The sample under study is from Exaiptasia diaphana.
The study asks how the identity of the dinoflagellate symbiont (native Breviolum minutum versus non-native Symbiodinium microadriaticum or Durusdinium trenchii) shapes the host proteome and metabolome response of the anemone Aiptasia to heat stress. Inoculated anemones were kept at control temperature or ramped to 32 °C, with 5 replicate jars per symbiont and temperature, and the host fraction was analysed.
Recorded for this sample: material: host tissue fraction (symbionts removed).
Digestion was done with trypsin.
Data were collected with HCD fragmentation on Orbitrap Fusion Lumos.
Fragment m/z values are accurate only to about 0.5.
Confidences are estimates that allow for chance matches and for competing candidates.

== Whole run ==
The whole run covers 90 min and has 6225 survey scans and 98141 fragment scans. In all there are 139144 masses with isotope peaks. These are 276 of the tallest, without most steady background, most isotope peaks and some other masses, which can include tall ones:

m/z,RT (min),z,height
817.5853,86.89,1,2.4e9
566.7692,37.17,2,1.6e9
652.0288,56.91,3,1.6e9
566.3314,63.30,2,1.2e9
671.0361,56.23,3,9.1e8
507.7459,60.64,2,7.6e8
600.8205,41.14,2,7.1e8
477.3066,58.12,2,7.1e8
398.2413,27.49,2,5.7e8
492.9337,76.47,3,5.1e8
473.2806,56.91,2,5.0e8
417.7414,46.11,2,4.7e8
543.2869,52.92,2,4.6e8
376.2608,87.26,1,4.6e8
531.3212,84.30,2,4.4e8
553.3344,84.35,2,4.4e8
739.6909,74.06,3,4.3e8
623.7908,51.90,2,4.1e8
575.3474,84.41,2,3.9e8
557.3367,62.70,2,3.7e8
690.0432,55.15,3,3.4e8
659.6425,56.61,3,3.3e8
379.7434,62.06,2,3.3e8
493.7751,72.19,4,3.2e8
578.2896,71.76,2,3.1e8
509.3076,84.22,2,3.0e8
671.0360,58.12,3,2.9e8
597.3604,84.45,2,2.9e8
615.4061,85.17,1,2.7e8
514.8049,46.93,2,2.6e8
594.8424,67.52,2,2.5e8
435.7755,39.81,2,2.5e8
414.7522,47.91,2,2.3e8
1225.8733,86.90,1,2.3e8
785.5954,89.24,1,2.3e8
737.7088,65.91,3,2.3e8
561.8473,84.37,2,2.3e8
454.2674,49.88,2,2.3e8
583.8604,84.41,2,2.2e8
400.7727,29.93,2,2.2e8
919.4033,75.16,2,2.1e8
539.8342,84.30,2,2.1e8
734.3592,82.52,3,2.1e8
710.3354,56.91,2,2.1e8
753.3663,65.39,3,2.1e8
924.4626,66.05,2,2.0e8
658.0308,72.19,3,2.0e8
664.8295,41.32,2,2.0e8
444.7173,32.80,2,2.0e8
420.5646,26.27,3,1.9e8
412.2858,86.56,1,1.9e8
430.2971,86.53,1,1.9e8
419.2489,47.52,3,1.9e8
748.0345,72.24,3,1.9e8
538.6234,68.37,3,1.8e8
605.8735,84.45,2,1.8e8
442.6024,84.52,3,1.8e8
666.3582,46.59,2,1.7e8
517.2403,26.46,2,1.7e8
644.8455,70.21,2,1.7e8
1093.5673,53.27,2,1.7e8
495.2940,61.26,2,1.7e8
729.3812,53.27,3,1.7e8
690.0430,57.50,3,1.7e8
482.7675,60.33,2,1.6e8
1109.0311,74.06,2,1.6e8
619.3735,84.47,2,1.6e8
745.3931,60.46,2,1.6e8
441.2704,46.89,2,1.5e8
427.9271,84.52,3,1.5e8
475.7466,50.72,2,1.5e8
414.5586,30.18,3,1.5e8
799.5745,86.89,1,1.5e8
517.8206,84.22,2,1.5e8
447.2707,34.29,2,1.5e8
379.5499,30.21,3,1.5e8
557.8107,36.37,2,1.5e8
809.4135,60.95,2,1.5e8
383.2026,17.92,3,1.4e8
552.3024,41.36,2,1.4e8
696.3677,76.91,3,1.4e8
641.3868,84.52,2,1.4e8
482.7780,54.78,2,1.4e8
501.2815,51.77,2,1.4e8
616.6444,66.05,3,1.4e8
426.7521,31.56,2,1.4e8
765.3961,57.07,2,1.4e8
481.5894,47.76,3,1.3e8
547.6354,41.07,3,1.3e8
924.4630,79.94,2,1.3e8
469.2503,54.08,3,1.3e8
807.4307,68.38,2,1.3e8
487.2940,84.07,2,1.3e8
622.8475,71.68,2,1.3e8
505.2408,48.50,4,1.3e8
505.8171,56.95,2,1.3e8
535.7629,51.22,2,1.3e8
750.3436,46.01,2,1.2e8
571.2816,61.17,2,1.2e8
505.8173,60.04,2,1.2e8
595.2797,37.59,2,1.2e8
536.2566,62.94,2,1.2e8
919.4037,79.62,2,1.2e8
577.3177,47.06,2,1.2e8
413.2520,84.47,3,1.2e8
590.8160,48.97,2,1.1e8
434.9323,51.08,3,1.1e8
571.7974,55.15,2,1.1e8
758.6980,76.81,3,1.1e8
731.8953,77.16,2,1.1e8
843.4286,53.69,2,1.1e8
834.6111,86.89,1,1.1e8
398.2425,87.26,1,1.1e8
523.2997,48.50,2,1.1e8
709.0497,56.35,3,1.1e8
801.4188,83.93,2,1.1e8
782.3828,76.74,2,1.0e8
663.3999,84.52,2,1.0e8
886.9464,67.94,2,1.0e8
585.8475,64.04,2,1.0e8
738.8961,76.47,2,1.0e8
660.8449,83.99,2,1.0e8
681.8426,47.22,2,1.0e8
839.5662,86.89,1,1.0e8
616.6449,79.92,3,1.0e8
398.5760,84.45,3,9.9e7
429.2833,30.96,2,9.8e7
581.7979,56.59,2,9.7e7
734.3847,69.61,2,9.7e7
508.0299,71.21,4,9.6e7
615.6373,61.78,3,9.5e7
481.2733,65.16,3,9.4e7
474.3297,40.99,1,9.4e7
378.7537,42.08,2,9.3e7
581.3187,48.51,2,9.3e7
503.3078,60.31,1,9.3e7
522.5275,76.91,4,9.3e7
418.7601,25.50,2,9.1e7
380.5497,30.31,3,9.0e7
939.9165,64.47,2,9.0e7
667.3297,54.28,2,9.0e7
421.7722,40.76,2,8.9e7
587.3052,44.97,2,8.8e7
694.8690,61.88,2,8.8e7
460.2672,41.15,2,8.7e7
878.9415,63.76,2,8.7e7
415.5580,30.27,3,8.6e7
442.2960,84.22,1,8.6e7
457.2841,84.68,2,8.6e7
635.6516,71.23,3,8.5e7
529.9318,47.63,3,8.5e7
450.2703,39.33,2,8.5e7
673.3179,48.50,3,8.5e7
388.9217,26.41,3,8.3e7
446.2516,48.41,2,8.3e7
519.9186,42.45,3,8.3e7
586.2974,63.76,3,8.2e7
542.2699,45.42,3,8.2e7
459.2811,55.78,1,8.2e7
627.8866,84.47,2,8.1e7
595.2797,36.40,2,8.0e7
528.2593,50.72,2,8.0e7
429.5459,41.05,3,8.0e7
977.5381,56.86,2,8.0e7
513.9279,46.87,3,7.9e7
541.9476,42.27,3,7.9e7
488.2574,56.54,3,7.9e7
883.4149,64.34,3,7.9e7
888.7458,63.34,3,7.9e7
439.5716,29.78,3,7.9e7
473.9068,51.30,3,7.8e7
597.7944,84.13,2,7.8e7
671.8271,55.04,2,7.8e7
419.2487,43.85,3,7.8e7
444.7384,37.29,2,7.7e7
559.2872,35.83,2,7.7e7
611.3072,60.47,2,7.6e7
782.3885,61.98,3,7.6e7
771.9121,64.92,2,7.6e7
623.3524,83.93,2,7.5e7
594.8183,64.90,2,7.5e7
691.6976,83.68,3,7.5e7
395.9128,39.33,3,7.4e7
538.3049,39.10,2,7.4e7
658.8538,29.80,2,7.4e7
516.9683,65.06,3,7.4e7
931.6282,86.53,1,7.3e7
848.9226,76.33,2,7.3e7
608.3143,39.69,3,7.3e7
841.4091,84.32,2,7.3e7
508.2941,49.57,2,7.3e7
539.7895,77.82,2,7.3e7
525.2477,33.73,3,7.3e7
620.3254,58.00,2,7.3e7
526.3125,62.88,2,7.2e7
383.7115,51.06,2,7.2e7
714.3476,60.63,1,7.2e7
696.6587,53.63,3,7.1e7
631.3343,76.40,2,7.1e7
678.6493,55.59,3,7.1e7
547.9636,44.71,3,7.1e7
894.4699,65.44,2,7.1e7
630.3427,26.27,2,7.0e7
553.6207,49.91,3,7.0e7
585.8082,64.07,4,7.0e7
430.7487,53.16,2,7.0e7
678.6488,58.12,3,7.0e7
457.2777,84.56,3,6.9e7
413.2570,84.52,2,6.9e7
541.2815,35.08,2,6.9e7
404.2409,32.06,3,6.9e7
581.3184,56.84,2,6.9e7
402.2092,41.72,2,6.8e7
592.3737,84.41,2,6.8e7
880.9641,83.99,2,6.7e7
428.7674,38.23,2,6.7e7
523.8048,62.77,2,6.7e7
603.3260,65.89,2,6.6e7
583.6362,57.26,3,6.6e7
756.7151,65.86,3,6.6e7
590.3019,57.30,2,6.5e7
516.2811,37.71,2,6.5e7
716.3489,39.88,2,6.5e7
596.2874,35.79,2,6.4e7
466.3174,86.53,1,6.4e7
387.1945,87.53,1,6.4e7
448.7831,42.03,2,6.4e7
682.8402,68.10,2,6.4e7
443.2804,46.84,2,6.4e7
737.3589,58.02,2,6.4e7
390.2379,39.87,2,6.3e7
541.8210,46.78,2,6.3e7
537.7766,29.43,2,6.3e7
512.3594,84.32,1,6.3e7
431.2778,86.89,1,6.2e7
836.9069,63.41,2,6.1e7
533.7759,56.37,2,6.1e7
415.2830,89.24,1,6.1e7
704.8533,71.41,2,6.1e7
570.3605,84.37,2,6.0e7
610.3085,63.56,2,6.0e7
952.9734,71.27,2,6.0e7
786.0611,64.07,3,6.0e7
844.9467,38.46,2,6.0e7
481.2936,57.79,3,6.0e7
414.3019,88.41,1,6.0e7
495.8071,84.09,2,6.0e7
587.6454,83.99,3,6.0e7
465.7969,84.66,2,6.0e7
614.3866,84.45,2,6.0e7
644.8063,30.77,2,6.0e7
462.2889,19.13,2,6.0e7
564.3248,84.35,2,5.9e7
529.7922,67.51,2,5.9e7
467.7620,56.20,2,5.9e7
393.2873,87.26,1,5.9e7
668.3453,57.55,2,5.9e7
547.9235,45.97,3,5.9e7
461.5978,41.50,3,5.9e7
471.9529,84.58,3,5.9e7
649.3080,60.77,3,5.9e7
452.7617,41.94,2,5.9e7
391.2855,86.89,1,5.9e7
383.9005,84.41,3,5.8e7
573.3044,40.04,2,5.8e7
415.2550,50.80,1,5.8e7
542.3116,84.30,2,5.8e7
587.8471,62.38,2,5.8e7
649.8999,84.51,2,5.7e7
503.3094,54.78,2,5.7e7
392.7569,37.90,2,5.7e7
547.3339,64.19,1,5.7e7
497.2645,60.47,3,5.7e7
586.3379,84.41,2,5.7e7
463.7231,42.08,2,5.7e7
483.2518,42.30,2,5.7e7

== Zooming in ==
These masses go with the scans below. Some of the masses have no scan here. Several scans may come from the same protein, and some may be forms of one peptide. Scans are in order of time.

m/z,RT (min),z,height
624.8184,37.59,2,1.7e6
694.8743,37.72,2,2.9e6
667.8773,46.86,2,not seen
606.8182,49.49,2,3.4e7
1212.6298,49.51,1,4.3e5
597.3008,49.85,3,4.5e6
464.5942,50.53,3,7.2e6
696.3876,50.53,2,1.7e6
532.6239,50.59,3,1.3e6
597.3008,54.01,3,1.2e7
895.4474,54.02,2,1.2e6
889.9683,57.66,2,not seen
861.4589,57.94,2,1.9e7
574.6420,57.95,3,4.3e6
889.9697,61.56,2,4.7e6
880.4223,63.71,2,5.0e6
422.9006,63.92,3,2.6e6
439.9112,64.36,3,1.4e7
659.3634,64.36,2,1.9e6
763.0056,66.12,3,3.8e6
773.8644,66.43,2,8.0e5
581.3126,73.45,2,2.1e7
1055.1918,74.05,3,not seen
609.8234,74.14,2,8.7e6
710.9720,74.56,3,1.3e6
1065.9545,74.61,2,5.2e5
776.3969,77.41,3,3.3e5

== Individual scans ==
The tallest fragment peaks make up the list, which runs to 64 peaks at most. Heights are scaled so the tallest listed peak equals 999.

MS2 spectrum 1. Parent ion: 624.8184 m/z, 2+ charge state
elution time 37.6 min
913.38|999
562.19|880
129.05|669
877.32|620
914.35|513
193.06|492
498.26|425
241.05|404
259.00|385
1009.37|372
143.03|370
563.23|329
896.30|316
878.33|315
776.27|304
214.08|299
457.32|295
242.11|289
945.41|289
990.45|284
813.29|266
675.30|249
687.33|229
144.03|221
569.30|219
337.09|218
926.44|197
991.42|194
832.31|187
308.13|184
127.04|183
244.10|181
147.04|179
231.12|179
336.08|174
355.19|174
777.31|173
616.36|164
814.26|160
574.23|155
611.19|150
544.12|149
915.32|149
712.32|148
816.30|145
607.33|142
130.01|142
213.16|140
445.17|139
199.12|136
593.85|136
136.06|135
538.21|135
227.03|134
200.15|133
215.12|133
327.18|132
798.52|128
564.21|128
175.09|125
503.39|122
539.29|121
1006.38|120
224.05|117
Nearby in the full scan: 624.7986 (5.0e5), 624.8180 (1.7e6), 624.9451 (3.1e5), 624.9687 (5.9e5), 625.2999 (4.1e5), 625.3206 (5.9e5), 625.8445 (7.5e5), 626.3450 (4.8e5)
Ions assigned: 129.05 y1-H2O, 147.04 y1, 231.12 a2, 241.05 b2-H2O, 244.10 y3-NH3, 259.00 b2, 355.19 b3-NH3, 445.17 a4, 562.19 y6, 563.23 y6 isotope, 574.23 b5, 675.30 y7, 687.33 b6, 776.27 y8, 777.31 y8 isotope, 877.32 y9, 878.33 y9 isotope, 913.38 b8-H2O, 914.35 b8-H2O isotope, 990.45 y10, 991.42 y10 isotope
Ranked matches:
#1 (cam)-NSLTTLPM(ox)GGGK	75%
Source protein: Glutamate dehydrogenase (A0A913XDK2), if the peptide is right

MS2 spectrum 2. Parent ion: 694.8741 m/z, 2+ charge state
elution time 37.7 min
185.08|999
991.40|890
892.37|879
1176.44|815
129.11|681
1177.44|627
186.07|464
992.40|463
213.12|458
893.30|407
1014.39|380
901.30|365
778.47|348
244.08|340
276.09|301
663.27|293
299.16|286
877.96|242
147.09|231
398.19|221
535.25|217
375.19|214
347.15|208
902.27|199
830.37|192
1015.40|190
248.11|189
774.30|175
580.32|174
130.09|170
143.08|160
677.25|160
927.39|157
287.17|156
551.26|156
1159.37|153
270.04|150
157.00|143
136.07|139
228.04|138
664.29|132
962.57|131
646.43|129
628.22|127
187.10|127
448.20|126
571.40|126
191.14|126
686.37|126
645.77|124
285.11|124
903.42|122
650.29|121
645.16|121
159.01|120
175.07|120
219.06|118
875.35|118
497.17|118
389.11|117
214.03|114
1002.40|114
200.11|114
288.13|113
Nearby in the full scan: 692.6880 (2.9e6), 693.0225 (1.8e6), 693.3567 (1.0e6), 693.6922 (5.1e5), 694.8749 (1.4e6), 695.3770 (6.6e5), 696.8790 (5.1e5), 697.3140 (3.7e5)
Ions assigned: 129.11 y1-H2O, 147.09 y1, 185.08 a2, 213.12 b2, 248.11 y2, 270.04 b3, 398.19 b4, 448.20 y4, 497.17 b5, 535.25 y5, 663.27 y6, 664.29 y6 isotope, 778.47 y7, 875.35 y8-NH3, 892.37 y8, 893.30 y8 isotope, 991.40 y9, 992.40 y9 isotope, 1176.44 y11, 1177.44 y11 isotope
Ranked matches:
#1 VLGQVNDQSSLTK	99%
Source protein: Lipoxygenase domain-containing protein (A0A913XU35)

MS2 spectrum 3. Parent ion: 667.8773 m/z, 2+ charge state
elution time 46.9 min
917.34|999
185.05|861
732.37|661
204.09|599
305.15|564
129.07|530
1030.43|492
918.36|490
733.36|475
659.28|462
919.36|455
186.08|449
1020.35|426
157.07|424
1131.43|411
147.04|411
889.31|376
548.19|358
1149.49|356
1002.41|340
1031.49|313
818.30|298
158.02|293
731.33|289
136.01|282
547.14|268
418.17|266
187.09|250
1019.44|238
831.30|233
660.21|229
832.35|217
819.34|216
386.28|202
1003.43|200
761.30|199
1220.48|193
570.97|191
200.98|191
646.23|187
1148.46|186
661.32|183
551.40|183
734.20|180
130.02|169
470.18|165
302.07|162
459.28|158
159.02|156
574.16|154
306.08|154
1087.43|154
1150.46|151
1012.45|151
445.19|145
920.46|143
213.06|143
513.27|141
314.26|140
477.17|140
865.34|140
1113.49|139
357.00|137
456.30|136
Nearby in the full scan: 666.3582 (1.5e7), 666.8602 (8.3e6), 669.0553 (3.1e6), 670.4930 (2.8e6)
Ions assigned: 129.07 y1-H2O, 147.04 y1, 204.09 y2, 305.15 y3, 418.17 y4, 459.28 b8++, 513.27 b4, 574.16 y6, 660.21 b5, 761.30 b6, 818.30 b7, 917.34 b8, 918.36 b8 isotope, 1012.45 b9-H2O, 1030.43 b9, 1031.49 b9 isotope, 1113.49 b10-H2O, 1131.43 b10
Ranked matches:
#1 IRNEFTGVLTGK	99%
Source protein: Glutamate dehydrogenase (A0A913XDK2)

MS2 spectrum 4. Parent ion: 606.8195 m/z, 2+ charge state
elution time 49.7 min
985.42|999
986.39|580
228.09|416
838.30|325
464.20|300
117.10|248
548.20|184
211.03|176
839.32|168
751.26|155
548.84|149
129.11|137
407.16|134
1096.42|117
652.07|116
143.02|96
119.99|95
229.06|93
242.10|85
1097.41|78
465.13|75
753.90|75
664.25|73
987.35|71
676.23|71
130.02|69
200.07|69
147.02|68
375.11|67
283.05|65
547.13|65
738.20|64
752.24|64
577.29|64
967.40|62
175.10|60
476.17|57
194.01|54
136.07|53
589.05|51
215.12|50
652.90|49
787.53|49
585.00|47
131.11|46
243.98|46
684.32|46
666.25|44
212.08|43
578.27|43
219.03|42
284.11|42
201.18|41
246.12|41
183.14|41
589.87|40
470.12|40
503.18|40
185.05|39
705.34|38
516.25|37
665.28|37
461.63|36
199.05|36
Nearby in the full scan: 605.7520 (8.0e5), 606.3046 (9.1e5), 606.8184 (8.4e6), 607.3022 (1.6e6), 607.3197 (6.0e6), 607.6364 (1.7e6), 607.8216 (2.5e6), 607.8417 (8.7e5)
Ions assigned: 119.99 imm. F, 129.11 y1-H2O, 136.07 imm. Y, 147.02 y1, 200.07 a2, 211.03 b2-NH3, 228.09 b2, 375.11 b3, 407.16 y3, 464.20 y4, 465.13 y4 isotope, 548.20 y10-H2O++, 577.29 y5, 664.25 y6, 665.28 y6 isotope, 751.26 y7, 752.24 y7 isotope, 838.30 y8, 839.32 y8 isotope, 967.40 y9-H2O, 985.42 y9, 986.39 y9 isotope, 1096.42 y10-NH3, 1097.41 y10-NH3 isotope
Ranked matches:
#1 VQFSSSIGPYK	99%
Source protein: Glutamate dehydrogenase (A0A913XDK2)

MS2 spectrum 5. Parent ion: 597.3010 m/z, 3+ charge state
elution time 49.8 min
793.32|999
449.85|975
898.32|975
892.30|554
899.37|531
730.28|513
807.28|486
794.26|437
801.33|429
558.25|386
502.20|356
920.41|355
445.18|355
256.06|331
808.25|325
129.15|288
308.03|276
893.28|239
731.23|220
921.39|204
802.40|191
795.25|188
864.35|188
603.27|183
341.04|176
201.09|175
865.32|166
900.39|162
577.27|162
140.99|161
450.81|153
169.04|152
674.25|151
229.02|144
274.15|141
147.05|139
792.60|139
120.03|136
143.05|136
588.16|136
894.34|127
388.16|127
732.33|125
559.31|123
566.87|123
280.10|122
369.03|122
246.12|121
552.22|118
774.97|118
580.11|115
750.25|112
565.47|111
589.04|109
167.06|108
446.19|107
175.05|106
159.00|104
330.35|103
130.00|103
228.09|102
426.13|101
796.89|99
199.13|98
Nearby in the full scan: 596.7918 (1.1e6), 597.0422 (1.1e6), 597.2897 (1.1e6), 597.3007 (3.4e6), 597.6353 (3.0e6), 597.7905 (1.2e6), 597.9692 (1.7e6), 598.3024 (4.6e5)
Ions assigned: 167.06 a1, 175.05 y1, 308.03 b2, 388.16 y4, 445.18 y5, 446.19 y5 isotope, 449.85 y10++, 558.25 y6, 577.27 b5, 730.28 y8, 731.23 y8 isotope, 793.32 b7, 794.26 b7 isotope, 801.33 y9, 802.40 y9 isotope, 864.35 a8, 892.30 b8, 893.28 b8 isotope, 898.32 y10, 899.37 y10 isotope
Ranked matches:
#1 H(cam)IGPDTDVPAGDIGVGGR	40%
#2 HIGPD(cam)TDVPAGDIGVGGR	15%
#3 HIGPDTD(cam)VPAGDIGVGGR	10%
#4 (cam)-HIGPDTDVPAGDIGVGGR	10%
Positional isomers that this scan does not fully resolve.
Source protein: Glutamate dehydrogenase (A0A913XDK2), if the peptide is right

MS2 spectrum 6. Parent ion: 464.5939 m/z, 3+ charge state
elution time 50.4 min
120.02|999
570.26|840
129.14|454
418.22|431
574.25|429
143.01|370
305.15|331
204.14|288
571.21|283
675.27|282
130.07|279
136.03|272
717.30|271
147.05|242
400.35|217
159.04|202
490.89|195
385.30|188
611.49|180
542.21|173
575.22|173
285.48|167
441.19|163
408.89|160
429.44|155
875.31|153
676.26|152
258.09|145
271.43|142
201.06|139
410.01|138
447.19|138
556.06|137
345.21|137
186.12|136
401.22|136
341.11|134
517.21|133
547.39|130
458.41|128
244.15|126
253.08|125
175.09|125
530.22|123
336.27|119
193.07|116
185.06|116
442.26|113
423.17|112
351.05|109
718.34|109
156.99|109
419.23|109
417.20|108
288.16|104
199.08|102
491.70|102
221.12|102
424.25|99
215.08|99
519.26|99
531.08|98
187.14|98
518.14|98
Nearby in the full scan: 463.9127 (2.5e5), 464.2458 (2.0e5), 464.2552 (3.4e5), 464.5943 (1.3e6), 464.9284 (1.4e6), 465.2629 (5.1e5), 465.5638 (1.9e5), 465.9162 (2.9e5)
Against scan 3, the neutral mass is about 57.02 Da heavier. The peaks in common include that scan's y1, y2, y3, y4 and y6. Moved by the same mass: scan 3's b4 to 570.26, b5 to 717.30, b7 to 875.31.
Ions assigned: 120.02 imm. F, 129.14 y1-H2O, 143.01 a1, 147.05 y1, 204.14 y2, 221.12 b3++, 288.16 y6++ or y3-NH3, 305.15 y3, 418.22 y4, 419.23 y4 isotope, 423.17 b3-H2O, 441.19 b3, 517.21 y5, 542.21 a4, 570.26 b4, 571.21 b4 isotope, 574.25 y6, 575.22 y6 isotope, 611.49 y11++, 675.27 y7, 676.26 y7 isotope, 717.30 b5, 718.34 b5 isotope, 875.31 b7
Ranked matches:
#1 (cam)-IRNEFTGVLTGK	70%
Source protein: Glutamate dehydrogenase (A0A913XDK2), if the peptide is right

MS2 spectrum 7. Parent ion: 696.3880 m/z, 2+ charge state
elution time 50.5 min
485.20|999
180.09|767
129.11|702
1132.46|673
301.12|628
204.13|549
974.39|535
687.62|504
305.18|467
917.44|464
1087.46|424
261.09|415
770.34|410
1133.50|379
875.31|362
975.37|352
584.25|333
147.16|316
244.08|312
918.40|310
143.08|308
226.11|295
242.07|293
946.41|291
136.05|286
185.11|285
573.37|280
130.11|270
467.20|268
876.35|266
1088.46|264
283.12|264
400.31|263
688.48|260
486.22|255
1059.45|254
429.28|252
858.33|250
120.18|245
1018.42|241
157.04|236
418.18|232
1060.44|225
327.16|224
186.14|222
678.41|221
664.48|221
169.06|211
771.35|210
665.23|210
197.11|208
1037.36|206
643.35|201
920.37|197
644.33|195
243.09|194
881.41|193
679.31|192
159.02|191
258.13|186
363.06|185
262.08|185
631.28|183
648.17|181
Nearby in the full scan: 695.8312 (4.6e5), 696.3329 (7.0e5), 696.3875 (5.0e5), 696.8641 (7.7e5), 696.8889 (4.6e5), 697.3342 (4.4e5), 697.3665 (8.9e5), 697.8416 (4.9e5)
Ions assigned: 120.18 imm. F, 129.11 y1-H2O, 143.08 a1, 147.16 y1, 204.13 y2, 305.18 y3, 327.16 b2, 418.18 y4, 687.62 precursor-H2O++, 858.33 b7-NH3, 875.31 b7, 974.39 b8, 975.37 b8 isotope, 1087.46 b9, 1088.46 b9 isotope
Ranked matches:
#1 (cam)-IRNEFTGVLTGK	20%
#2 IRNE(cam)FTGVLTGK	20%
Positional isomers that this scan does not fully resolve.
Source protein: Glutamate dehydrogenase (A0A913XDK2), if the peptide is right

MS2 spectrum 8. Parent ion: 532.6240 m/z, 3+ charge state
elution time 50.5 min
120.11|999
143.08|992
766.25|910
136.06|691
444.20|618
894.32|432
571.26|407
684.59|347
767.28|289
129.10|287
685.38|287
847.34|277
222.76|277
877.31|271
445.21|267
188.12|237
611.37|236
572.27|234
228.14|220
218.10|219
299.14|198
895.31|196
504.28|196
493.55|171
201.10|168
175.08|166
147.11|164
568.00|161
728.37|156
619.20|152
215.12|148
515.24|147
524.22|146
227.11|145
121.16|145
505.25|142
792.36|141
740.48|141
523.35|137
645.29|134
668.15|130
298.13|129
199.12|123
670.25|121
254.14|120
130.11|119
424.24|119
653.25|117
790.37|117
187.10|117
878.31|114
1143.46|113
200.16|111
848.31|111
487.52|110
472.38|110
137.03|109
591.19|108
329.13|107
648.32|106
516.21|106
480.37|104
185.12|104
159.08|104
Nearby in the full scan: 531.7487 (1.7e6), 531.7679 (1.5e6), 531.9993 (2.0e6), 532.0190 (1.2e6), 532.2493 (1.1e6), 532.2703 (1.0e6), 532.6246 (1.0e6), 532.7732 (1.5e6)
Compared with scan 4, this peptide measures about 383.23 Da heavier. Shared peaks include scan 4's b2. Shifted by that mass: scan 4's y3 to 790.37 (y7 here), y4 to 847.34 (y8 here).
Ions assigned: 120.11 imm. F, 136.06 imm. Y, 175.08 y1, 228.14 b2, 424.24 y8++, 444.20 b4-H2O, 524.22 y10++, 568.00 y11++, 611.37 y12++, 619.20 b6-NH3, 684.59 y13++, 790.37 y7, 847.34 y8, 848.31 y8 isotope
Ranked matches:
#1 VQFSSSIGPYKGGLR	99%
Source protein: Glutamate dehydrogenase (A0A913XDK2)

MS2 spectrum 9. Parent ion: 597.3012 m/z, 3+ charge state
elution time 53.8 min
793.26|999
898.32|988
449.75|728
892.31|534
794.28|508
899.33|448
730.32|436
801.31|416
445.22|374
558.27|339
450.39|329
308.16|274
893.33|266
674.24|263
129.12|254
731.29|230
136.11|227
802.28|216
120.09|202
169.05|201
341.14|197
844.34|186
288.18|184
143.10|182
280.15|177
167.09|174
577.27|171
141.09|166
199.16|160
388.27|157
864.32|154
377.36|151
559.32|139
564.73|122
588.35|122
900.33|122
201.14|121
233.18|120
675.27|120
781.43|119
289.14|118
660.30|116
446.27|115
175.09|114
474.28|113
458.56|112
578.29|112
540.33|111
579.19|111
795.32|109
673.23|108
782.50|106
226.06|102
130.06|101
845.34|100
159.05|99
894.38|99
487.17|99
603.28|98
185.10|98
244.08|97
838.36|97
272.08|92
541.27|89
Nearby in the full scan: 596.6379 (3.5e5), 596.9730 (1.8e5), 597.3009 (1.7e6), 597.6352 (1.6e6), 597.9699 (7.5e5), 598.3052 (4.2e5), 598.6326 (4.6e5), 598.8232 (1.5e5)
Ions assigned: 167.09 a1, 175.09 y1, 272.08 y3-NH3, 308.16 b2, 388.27 y4 or b7-H2O++, 445.22 y5, 446.27 y5 isotope, 449.75 y10++, 558.27 y6, 577.27 b5, 673.23 y7 or b13++, 730.32 y8, 731.29 y8 isotope, 793.26 b7, 794.28 b7 isotope, 801.31 y9, 802.28 y9 isotope, 864.32 a8, 892.31 b8, 893.33 b8 isotope, 898.32 y10, 899.33 y10 isotope
Ranked matches:
#1 H(cam)IGPDTDVPAGDIGVGGR	35%
#2 HIGPD(cam)TDVPAGDIGVGGR	20%
#3 (cam)-HIGPDTDVPAGDIGVGGR	10%
Positional isomers that this scan does not fully resolve.
Source protein: Glutamate dehydrogenase (A0A913XDK2), if the peptide is right

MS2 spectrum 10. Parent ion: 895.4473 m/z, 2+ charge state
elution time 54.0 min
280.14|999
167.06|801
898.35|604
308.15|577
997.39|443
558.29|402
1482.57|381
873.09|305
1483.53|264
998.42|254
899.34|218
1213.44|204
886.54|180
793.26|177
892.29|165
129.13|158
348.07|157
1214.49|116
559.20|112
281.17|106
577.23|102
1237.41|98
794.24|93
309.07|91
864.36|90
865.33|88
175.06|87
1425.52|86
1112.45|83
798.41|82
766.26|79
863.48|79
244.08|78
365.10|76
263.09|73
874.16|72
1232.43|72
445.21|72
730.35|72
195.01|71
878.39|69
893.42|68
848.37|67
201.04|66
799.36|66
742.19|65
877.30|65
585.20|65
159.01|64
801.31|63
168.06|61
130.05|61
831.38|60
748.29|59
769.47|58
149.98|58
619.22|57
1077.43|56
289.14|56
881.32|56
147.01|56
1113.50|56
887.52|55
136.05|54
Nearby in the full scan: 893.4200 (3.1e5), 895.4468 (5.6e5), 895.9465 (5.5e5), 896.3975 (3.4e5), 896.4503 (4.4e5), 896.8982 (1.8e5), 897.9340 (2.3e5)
Ions assigned: 167.06 a1, 175.06 y1, 280.14 a2, 289.14 y3, 308.15 b2, 348.07 b3-NH3, 365.10 b3, 445.21 y5, 558.29 y6, 577.23 b5, 730.35 y8, 793.26 b7, 794.24 b7 isotope, 798.41 y17++, 801.31 y9, 864.36 a8, 881.32 y10-NH3, 886.54 precursor-H2O++, 892.29 b8, 893.42 b8 isotope, 898.35 y10, 899.34 y10 isotope, 997.39 y11, 998.42 y11 isotope, 1112.45 y12, 1113.50 y12 isotope, 1213.44 y13, 1214.49 y13 isotope, 1232.43 b12, 1425.52 y15, 1482.57 y16, 1483.53 y16 isotope
Ranked matches:
#1 H(cam)IGPDTDVPAGDIGVGGR	60%
#2 (cam)-HIGPDTDVPAGDIGVGGR	25%
Positional isomers that this scan does not fully resolve.
Source protein: Glutamate dehydrogenase (A0A913XDK2)

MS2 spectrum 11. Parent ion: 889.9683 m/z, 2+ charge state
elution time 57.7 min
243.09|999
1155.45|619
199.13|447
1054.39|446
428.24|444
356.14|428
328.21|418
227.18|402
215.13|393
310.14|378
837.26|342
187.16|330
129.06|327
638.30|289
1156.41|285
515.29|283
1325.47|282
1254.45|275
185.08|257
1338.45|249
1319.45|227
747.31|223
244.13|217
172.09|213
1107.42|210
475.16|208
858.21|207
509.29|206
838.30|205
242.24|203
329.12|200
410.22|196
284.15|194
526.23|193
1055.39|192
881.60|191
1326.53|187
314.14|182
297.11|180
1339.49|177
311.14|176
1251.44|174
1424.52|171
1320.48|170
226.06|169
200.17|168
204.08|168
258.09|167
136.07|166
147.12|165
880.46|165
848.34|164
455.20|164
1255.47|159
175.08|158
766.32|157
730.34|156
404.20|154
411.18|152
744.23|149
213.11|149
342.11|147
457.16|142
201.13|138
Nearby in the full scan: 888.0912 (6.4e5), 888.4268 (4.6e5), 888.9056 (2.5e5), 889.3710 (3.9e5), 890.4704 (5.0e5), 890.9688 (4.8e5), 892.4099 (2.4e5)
Ions assigned: 129.06 y1-H2O, 136.07 imm. Y, 147.12 y1, 199.13 a2, 227.18 b2, 310.14 b3-H2O, 328.21 b3, 404.20 y3, 457.16 y4-H2O, 475.16 y4, 638.30 y5, 766.32 y6, 837.26 y7, 838.30 y7 isotope, 1107.42 y10, 1251.44 y12, 1338.45 y13, 1339.49 y13 isotope
Ranked matches:
#1 IITISGSGNVAQYAAE(cam)K	60%
Source protein: Glutamate dehydrogenase (A0A913XDK2), if the peptide is right

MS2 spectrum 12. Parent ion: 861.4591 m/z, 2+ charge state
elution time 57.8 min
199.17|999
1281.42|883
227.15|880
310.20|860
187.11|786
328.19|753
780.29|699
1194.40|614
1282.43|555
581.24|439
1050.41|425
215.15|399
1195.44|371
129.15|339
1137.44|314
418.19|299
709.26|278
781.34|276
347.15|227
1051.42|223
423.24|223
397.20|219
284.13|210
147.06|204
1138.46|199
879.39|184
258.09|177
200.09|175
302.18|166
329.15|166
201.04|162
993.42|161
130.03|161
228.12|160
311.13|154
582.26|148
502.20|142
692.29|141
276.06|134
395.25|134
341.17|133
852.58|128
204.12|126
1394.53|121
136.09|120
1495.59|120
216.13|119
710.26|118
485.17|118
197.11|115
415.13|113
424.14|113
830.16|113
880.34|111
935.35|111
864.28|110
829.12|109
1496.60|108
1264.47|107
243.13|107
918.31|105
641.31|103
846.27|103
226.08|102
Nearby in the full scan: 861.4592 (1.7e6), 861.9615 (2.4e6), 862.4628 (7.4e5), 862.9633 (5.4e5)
Ions assigned: 129.15 y1-H2O, 136.09 imm. Y, 147.06 y1, 199.17 a2, 227.15 b2, 258.09 y2-H2O, 276.06 y2, 310.20 b3-H2O, 328.19 b3, 347.15 y3, 418.19 y4, 423.24 b4-H2O, 581.24 y5, 582.26 y5 isotope, 641.31 y13++, 692.29 y6-NH3, 709.26 y6, 710.26 y6 isotope, 780.29 y7, 781.34 y7 isotope, 852.58 precursor-H2O++, 879.39 y8, 880.34 y8 isotope, 993.42 y9, 1050.41 y10, 1051.42 y10 isotope, 1137.44 y11, 1138.46 y11 isotope, 1194.40 y12, 1195.44 y12 isotope, 1264.47 y13-NH3, 1281.42 y13, 1282.43 y13 isotope, 1394.53 y14, 1495.59 y15, 1496.60 y15 isotope
Ranked matches:
#1 IITISGSGNVAQYAAEK	99%
Source protein: Glutamate dehydrogenase (A0A913XDK2)

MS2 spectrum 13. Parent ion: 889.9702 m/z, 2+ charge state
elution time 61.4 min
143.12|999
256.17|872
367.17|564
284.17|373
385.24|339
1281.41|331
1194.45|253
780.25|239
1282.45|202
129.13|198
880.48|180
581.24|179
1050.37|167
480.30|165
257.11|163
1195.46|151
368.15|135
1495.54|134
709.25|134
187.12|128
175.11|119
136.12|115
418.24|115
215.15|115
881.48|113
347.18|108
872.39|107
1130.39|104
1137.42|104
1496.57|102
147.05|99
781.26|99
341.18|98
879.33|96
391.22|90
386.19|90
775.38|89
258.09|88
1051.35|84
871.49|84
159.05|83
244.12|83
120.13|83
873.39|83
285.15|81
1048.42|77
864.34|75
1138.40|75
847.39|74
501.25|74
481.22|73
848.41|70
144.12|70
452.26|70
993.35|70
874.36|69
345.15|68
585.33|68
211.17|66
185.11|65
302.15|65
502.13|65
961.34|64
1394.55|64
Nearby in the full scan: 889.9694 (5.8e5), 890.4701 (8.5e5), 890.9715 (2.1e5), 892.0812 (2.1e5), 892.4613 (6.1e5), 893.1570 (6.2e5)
Against scan 12, the neutral mass is about 57.02 Da heavier. Recurring here: that scan's y8, y9, y10, y11, y12, y13, y14 and y15. Moved by the same mass: scan 12's b2 to 284.17, b3 to 385.24.
Ions assigned: 129.13 y1-H2O, 136.12 imm. Y, 143.12 a1, 147.05 y1, 256.17 a2, 284.17 b2, 347.18 y3, 367.17 b3-H2O, 368.15 b3-H2O isotope, 385.24 b3, 386.19 b3 isotope, 418.24 y4, 480.30 b4-H2O, 481.22 b4-H2O isotope, 581.24 y5, 585.33 b5, 709.25 y6, 780.25 y7, 781.26 y7 isotope, 872.39 a9, 879.33 y8, 993.35 y9, 1050.37 y10, 1051.35 y10 isotope, 1137.42 y11, 1138.40 y11 isotope, 1194.45 y12, 1195.46 y12 isotope, 1281.41 y13, 1282.45 y13 isotope, 1394.55 y14, 1495.54 y15, 1496.57 y15 isotope
Ranked matches:
#1 (cam)-IITISGSGNVAQYAAEK	65%
Source protein: Glutamate dehydrogenase (A0A913XDK2), if the peptide is right

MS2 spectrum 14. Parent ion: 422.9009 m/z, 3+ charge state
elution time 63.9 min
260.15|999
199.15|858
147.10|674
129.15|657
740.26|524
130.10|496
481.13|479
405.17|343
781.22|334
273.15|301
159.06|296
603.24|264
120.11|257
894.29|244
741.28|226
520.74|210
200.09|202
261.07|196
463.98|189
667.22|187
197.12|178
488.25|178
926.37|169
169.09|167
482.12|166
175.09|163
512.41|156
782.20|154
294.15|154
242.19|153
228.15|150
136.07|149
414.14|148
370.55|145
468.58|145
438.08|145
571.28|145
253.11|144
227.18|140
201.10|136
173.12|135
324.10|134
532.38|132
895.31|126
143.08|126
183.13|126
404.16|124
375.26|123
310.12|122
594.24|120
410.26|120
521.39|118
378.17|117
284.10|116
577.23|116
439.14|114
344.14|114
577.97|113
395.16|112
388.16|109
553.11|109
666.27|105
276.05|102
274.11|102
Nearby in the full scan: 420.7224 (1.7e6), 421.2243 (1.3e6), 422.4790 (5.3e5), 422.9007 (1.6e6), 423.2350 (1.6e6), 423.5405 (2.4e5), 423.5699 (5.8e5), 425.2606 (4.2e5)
Ions assigned: 147.10 y1, 159.06 imm. W, 199.15 a2, 227.18 b2, 260.15 y2, 370.55 y6++, 375.26 y3, 463.98 y7++, 488.25 y4, 520.74 y8++, 577.23 y9++, 603.24 y5, 740.26 y6, 741.28 y6 isotope, 926.37 y7
Ranked matches:
#1 LINWHDLDLK	99%
Source protein: Lipoxygenase domain-containing protein (A0A913XU35)

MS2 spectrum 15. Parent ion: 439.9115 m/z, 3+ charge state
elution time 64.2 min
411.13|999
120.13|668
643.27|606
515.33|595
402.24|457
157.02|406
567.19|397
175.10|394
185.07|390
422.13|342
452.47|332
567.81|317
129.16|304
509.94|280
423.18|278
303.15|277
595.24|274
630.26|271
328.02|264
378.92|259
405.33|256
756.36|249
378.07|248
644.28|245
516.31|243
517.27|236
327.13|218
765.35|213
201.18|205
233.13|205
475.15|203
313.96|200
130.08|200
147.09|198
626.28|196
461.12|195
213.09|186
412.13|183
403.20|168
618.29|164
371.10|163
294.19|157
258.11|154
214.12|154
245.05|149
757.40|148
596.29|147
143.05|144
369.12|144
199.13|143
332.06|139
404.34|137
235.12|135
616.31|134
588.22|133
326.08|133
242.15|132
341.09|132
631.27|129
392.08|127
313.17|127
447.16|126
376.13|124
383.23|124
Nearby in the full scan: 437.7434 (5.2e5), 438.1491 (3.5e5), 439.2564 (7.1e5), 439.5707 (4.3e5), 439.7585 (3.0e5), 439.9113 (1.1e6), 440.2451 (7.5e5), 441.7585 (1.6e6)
Ions assigned: 120.13 imm. F, 157.02 a2 or y1-H2O, 175.10 y1, 185.07 b2, 303.15 y2, 378.92 y6++, 402.24 y3, 403.20 y3 isotope, 411.13 y10+++, 452.47 y7++, 509.94 y8++, 515.33 y4, 516.31 y4 isotope, 567.19 y9++, 616.31 y10++, 643.27 y5, 644.28 y5 isotope
Ranked matches:
#1 SPDDFLQLVKR	99%
Source protein: Glutamate dehydrogenase (A0A913XDK2)

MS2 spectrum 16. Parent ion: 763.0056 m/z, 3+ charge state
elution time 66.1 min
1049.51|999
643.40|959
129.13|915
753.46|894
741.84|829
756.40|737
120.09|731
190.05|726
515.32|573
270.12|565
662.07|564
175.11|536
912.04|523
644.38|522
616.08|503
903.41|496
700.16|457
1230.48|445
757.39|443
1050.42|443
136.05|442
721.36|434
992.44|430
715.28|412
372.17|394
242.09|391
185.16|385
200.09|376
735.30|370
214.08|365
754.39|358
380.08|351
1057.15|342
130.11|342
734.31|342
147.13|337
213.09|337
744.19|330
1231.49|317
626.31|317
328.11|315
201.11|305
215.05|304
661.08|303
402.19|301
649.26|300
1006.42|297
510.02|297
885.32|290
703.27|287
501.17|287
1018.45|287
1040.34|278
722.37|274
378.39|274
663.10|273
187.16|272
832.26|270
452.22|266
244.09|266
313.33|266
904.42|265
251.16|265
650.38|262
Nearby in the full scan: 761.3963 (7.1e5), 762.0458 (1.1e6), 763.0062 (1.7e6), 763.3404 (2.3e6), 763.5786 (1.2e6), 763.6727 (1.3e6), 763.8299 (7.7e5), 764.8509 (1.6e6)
Relative to scan 15, this peptide measures about 969.28 Da heavier. Recurring here: that scan's y1, y3, y4, y5, y7++, y8++ and y10++.
Ions assigned: 120.09 imm. F, 175.11 y1, 190.05 b1, 313.33 b4++ or y5-H2O++, 402.19 y3, 452.22 y7++, 510.02 y8++, 515.32 y4, 616.08 y10++, 643.40 y5, 644.38 y5 isotope, 700.16 y17+++, 756.40 y6, 757.39 y6 isotope, 832.26 y14++, 903.41 y7, 904.42 y7 isotope, 912.04 y15++, 992.44 y16++, 1018.45 y8, 1040.34 b8-NH3 or y17-H2O++, 1049.51 y17++, 1057.15 b17++ or b8
Ranked matches:
#1 (ac)-M(ox)DC(cam)C(cam)GC(cam)KSPDDFLQLVKR	99%
Source protein: Glutamate dehydrogenase (A0A913XDK2)

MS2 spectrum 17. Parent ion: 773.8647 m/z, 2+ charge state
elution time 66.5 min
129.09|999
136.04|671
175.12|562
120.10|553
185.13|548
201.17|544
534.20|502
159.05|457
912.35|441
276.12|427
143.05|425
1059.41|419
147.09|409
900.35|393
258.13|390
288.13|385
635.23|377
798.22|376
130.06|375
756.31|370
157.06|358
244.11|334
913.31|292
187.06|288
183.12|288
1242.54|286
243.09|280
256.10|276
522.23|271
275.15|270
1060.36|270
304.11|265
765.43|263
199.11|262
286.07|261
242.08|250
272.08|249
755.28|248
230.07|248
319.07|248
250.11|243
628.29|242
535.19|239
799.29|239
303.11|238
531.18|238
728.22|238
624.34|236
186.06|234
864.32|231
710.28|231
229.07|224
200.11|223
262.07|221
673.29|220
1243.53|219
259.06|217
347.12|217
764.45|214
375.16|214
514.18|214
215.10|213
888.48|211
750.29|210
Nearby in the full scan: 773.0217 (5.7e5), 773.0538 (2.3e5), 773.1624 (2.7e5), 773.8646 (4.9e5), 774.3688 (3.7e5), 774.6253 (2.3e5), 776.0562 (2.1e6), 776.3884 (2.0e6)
Ions assigned: 120.10 imm. F, 136.04 imm. Y, 157.06 a2 or y1-H2O, 175.12 y1, 185.13 b2, 244.11 a3, 272.08 b3, 534.20 y4, 535.19 y4 isotope, 635.23 y5 or b6, 798.22 y6, 799.29 y6 isotope, 912.35 y7, 913.31 y7 isotope, 1059.41 y8, 1060.36 y8 isotope
Ranked matches:
#1 LASDTFNYTPFDR	99%
Source protein: Phosphatidylinositol 4-kinase type 2 (A0A913X7W3)

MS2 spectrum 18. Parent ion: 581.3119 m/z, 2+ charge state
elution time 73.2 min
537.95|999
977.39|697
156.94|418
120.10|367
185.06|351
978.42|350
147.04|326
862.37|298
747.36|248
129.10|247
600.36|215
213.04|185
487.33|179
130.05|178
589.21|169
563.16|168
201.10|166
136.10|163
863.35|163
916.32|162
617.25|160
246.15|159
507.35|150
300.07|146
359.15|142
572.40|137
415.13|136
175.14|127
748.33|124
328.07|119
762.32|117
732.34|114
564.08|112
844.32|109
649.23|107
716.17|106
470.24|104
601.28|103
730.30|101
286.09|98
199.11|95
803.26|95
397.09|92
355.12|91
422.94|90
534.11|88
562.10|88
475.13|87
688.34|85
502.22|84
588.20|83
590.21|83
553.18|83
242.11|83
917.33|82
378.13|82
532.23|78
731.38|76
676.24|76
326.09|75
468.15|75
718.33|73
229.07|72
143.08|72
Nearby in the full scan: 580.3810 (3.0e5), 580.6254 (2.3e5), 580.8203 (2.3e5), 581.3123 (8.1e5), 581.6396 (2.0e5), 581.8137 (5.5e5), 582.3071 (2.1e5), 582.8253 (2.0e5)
Against scan 15, the neutral mass is about 156.10 Da lighter. The peaks in common include that scan's b2. Moved by the same mass, divided by the ion's charge: scan 15's y2 to 147.04 (y1 here), y3 to 246.15 (y2 here), y4 to 359.15 (y3 here), y5 to 487.33 (y4 here), y10++ to 537.95 (y9++ here).
Ions assigned: 120.10 imm. F, 129.10 y1-H2O, 147.04 y1, 156.94 a2, 185.06 b2, 229.07 y2-NH3, 246.15 y2, 300.07 b3, 359.15 y3, 397.09 b4-H2O, 415.13 b4, 470.24 y4-NH3, 487.33 y4, 534.11 a5, 537.95 y9++, 562.10 b5, 572.40 precursor-H2O++, 600.36 y5, 601.28 y5 isotope, 747.36 y6, 748.33 y6 isotope, 803.26 b7, 862.37 y7, 863.35 y7 isotope, 916.32 b8, 917.33 b8 isotope, 977.39 y8, 978.42 y8 isotope
Ranked matches:
#1 SPDDFLQLVK	99%
Source protein: Glutamate dehydrogenase (A0A913XDK2)

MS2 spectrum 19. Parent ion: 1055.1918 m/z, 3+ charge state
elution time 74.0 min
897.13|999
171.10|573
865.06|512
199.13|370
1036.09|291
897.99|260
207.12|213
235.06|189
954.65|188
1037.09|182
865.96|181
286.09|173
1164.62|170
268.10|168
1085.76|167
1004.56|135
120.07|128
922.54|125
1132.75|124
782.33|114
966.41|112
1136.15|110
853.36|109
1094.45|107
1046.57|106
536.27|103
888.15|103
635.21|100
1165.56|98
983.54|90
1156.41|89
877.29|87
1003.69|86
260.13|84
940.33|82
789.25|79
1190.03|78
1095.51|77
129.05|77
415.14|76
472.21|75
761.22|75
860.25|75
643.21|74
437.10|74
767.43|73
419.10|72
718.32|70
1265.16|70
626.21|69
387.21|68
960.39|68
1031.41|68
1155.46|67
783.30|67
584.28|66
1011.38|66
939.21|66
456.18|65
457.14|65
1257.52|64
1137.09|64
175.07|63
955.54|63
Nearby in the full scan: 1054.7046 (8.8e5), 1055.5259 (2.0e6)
Ions assigned: 120.07 imm. F, 129.05 y1-H2O, 171.10 a2, 199.13 b2, 260.13 y2, 268.10 b3-H2O, 286.09 b3, 415.14 b4-H2O, 536.27 y4, 635.21 b6 or y5, 782.33 y6, 783.30 y6 isotope, 853.36 y7, 888.15 y16-H2O++, 897.13 y16++, 954.65 y17++, 966.41 y8, 1036.09 y18++, 1085.76 y19++, 1094.45 y9, 1095.51 y9 isotope, 1136.15 y20++, 1164.62 y21++
Ranked matches:
#1 VVSFSDSNGTVYDPSGVDKDKLAFVM(ox)ELK	99%
Source protein: Glutamate dehydrogenase (A0A913XDK2)

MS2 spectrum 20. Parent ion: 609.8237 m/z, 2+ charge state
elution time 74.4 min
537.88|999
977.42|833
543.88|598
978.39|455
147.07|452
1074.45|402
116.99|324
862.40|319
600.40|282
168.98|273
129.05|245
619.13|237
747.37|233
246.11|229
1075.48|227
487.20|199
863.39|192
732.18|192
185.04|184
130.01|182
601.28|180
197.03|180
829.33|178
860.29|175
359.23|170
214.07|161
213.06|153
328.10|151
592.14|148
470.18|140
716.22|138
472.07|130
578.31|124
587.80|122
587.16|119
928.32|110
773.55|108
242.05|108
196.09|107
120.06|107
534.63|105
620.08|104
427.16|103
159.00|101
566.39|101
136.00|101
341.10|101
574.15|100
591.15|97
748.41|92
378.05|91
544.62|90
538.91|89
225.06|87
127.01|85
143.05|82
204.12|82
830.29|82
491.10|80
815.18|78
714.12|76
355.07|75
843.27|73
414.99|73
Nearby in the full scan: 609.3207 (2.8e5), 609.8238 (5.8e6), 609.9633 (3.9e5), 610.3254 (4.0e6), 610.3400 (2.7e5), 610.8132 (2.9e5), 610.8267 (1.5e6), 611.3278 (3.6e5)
Relative to scan 18, this peptide measures about 57.02 Da heavier. The peaks in common include scan 18's y2, y3, y4, y5, y6, y7, y8 and y9++. Shifted by that mass: scan 18's b2 to 242.05, b4 to 472.07, b5 to 619.13, b7 to 860.29.
Ions assigned: 116.99 a1, 120.06 imm. F, 129.05 y1-H2O, 147.07 y1, 214.07 a2, 242.05 b2, 246.11 y2, 341.10 y3-H2O, 359.23 y3, 470.18 y4-NH3, 472.07 b4, 487.20 y4, 537.88 y9++, 591.15 a5, 600.40 y5, 619.13 b5, 620.08 b5 isotope, 714.12 b6-H2O, 732.18 b6, 747.37 y6, 748.41 y6 isotope, 843.27 b7-NH3, 860.29 b7, 862.40 y7, 863.39 y7 isotope, 977.42 y8, 978.39 y8 isotope, 1074.45 y9, 1075.48 y9 isotope
Ranked matches:
#1 (cam)-SPDDFLQLVK	85%
Source protein: Glutamate dehydrogenase (A0A913XDK2)

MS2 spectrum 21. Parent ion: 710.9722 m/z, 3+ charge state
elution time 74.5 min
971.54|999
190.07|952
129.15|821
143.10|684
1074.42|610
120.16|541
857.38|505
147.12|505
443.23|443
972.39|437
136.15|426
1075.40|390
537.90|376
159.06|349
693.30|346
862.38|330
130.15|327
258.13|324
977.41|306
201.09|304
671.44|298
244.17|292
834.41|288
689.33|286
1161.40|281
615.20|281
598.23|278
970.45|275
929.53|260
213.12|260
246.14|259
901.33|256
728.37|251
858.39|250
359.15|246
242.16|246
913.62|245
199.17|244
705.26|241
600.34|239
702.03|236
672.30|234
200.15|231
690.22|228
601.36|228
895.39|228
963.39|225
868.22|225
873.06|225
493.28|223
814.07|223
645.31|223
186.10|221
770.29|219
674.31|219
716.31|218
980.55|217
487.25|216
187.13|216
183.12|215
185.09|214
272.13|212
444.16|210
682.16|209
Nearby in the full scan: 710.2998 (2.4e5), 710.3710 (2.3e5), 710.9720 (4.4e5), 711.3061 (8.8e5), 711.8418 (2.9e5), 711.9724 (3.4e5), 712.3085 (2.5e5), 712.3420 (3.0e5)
Compared with scan 16, this peptide measures about 156.10 Da lighter. Shared peaks include that scan's b1. Shifted by that mass: scan 16's y3 to 246.14 (y2 here), y4 to 359.15 (y3 here), y5 to 487.25 (y4 here), y6 to 600.34 (y5 here), y8 to 862.38 (y7 here).
Ions assigned: 120.16 imm. F, 147.12 y1, 190.07 b1, 244.17 y4++, 246.14 y2, 359.15 y3, 487.25 y4, 537.90 y9++, 600.34 y5, 645.31 y11++, 682.16 b5, 705.26 precursor-H2O+++, 862.38 y7, 971.54 y16++, 977.41 y8, 1074.42 y9, 1075.40 y9 isotope, 1161.40 y10
Ranked matches:
#1 (ac)-M(ox)DC(cam)C(cam)GC(cam)KSPDDFLQLVK	99%
Source protein: Glutamate dehydrogenase (A0A913XDK2)

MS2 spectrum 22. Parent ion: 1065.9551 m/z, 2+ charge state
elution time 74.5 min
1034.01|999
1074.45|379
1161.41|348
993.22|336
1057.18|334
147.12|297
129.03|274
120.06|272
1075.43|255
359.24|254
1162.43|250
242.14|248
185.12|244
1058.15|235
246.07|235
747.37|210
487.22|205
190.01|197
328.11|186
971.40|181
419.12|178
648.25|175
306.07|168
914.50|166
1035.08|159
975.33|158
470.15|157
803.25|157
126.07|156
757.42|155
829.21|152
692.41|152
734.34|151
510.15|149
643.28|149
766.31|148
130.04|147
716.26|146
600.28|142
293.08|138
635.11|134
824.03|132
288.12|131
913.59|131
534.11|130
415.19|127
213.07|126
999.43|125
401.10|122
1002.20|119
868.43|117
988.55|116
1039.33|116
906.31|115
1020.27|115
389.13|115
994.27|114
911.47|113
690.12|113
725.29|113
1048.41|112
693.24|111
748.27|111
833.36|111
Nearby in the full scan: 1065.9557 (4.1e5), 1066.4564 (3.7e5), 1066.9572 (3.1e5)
The same neutral mass as scan 21, in a different charge state and at about the same time. The peaks in common include that scan's y1, y2, y3, y4, y5, y9, y10 and y16++.
Ions assigned: 120.06 imm. F, 129.03 y1-H2O, 147.12 y1, 190.01 b1, 246.07 y2, 359.24 y3, 487.22 y4, 600.28 y5, 725.29 y12++, 747.37 y6, 748.27 y6 isotope, 824.03 b6-H2O, 971.40 y16++, 993.22 b16++, 1074.45 y9, 1075.43 y9 isotope, 1161.41 y10, 1162.43 y10 isotope
Ranked matches:
#1 (ac)-M(ox)DC(cam)C(cam)GC(cam)KSPDDFLQLVK	99%
Source protein: Glutamate dehydrogenase (A0A913XDK2)

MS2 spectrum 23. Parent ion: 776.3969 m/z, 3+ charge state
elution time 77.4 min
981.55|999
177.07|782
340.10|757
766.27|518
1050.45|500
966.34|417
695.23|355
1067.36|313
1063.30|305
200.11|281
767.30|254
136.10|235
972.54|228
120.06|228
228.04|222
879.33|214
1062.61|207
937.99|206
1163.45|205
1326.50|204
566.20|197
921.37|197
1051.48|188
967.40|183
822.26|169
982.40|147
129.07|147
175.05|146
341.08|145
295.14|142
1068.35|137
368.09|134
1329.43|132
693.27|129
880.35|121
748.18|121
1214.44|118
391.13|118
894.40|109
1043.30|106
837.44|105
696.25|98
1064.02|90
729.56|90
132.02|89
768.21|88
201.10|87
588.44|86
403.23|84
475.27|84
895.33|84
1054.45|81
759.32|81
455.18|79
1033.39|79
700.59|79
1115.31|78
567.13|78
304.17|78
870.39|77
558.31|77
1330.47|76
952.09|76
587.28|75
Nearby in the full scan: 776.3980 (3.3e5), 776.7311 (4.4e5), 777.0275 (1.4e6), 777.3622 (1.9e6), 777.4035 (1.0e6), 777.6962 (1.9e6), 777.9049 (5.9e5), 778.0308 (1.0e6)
Ions assigned: 136.10 imm. Y, 175.05 y1, 200.11 a2, 228.04 b2, 587.28 y5, 588.44 y10++, 700.59 y12++, 870.39 y15++, 1033.39 b18++, 1050.45 y18++, 1062.61 y9
Ranked matches:
#1 NIPTYIILSHIDEAC(cam)PEVSR	90%
Source protein: Interferon-induced protein 44-like (A0A913Y6C7)

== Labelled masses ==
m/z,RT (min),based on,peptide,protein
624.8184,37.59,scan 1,(cam)-NSLTTLPM(ox)GGGK (uncertain),"Glutamate dehydrogenase (A0A913XDK2), if the peptide is right"
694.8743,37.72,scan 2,VLGQVNDQSSLTK,Lipoxygenase domain-containing protein (A0A913XU35)
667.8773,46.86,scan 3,IRNEFTGVLTGK,Glutamate dehydrogenase (A0A913XDK2)
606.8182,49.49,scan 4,VQFSSSIGPYK,Glutamate dehydrogenase (A0A913XDK2)
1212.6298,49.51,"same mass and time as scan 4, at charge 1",VQFSSSIGPYK,Glutamate dehydrogenase (A0A913XDK2)
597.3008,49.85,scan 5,H(cam)IGPDTDVPAGDIGVGGR (only a guess),"Glutamate dehydrogenase (A0A913XDK2), if the peptide is right"
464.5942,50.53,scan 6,(cam)-IRNEFTGVLTGK (uncertain),"Glutamate dehydrogenase (A0A913XDK2), if the peptide is right"
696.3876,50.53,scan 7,(cam)-IRNEFTGVLTGK (only a guess),"Glutamate dehydrogenase (A0A913XDK2), if the peptide is right"
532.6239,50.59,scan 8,VQFSSSIGPYKGGLR,Glutamate dehydrogenase (A0A913XDK2)
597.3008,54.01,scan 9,H(cam)IGPDTDVPAGDIGVGGR (only a guess),"Glutamate dehydrogenase (A0A913XDK2), if the peptide is right"
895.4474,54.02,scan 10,H(cam)IGPDTDVPAGDIGVGGR (site uncertain),Glutamate dehydrogenase (A0A913XDK2)
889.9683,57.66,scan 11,IITISGSGNVAQYAAE(cam)K (uncertain),"Glutamate dehydrogenase (A0A913XDK2), if the peptide is right"
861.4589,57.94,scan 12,IITISGSGNVAQYAAEK,Glutamate dehydrogenase (A0A913XDK2)
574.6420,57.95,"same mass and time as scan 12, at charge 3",IITISGSGNVAQYAAEK,Glutamate dehydrogenase (A0A913XDK2)
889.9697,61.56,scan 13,(cam)-IITISGSGNVAQYAAEK (uncertain),"Glutamate dehydrogenase (A0A913XDK2), if the peptide is right"
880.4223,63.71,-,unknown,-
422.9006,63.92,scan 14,LINWHDLDLK,Lipoxygenase domain-containing protein (A0A913XU35)
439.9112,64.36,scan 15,SPDDFLQLVKR,Glutamate dehydrogenase (A0A913XDK2)
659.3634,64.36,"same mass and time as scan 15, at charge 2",SPDDFLQLVKR,Glutamate dehydrogenase (A0A913XDK2)
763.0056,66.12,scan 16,(ac)-M(ox)DC(cam)C(cam)GC(cam)KSPDDFLQLVKR,Glutamate dehydrogenase (A0A913XDK2)
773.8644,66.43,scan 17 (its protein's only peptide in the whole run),LASDTFNYTPFDR,Phosphatidylinositol 4-kinase type 2 (A0A913X7W3) (rests on one peptide)
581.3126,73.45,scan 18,SPDDFLQLVK,Glutamate dehydrogenase (A0A913XDK2)
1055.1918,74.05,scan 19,VVSFSDSNGTVYDPSGVDKDKLAFVM(ox)ELK,Glutamate dehydrogenase (A0A913XDK2)
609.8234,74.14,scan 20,(cam)-SPDDFLQLVK,Glutamate dehydrogenase (A0A913XDK2)
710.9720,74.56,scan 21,(ac)-M(ox)DC(cam)C(cam)GC(cam)KSPDDFLQLVK,Glutamate dehydrogenase (A0A913XDK2)
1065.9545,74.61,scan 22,(ac)-M(ox)DC(cam)C(cam)GC(cam)KSPDDFLQLVK,Glutamate dehydrogenase (A0A913XDK2)
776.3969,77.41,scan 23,NIPTYIILSHIDEAC(cam)PEVSR,Interferon-induced protein 44-like (A0A913Y6C7)

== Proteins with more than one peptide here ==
- Scans 2 and 14: 2 peptides of Lipoxygenase domain-containing protein (A0A913XU35). These scans cover residues 211-223 and 394-403 of its 621 residues.
- Scans 3, 4, 8, 10, 12, 15, 16, 18, 19, 20, 21 and 22: 10 peptides of Glutamate dehydrogenase (A0A913XDK2). These scans cover residues 1-18, 84-98, 159-176, 188-199, 236-252 and 260-288 of its 450 residues. Scans 1, 5, 6, 7, 9, 11 and 13 may belong here too.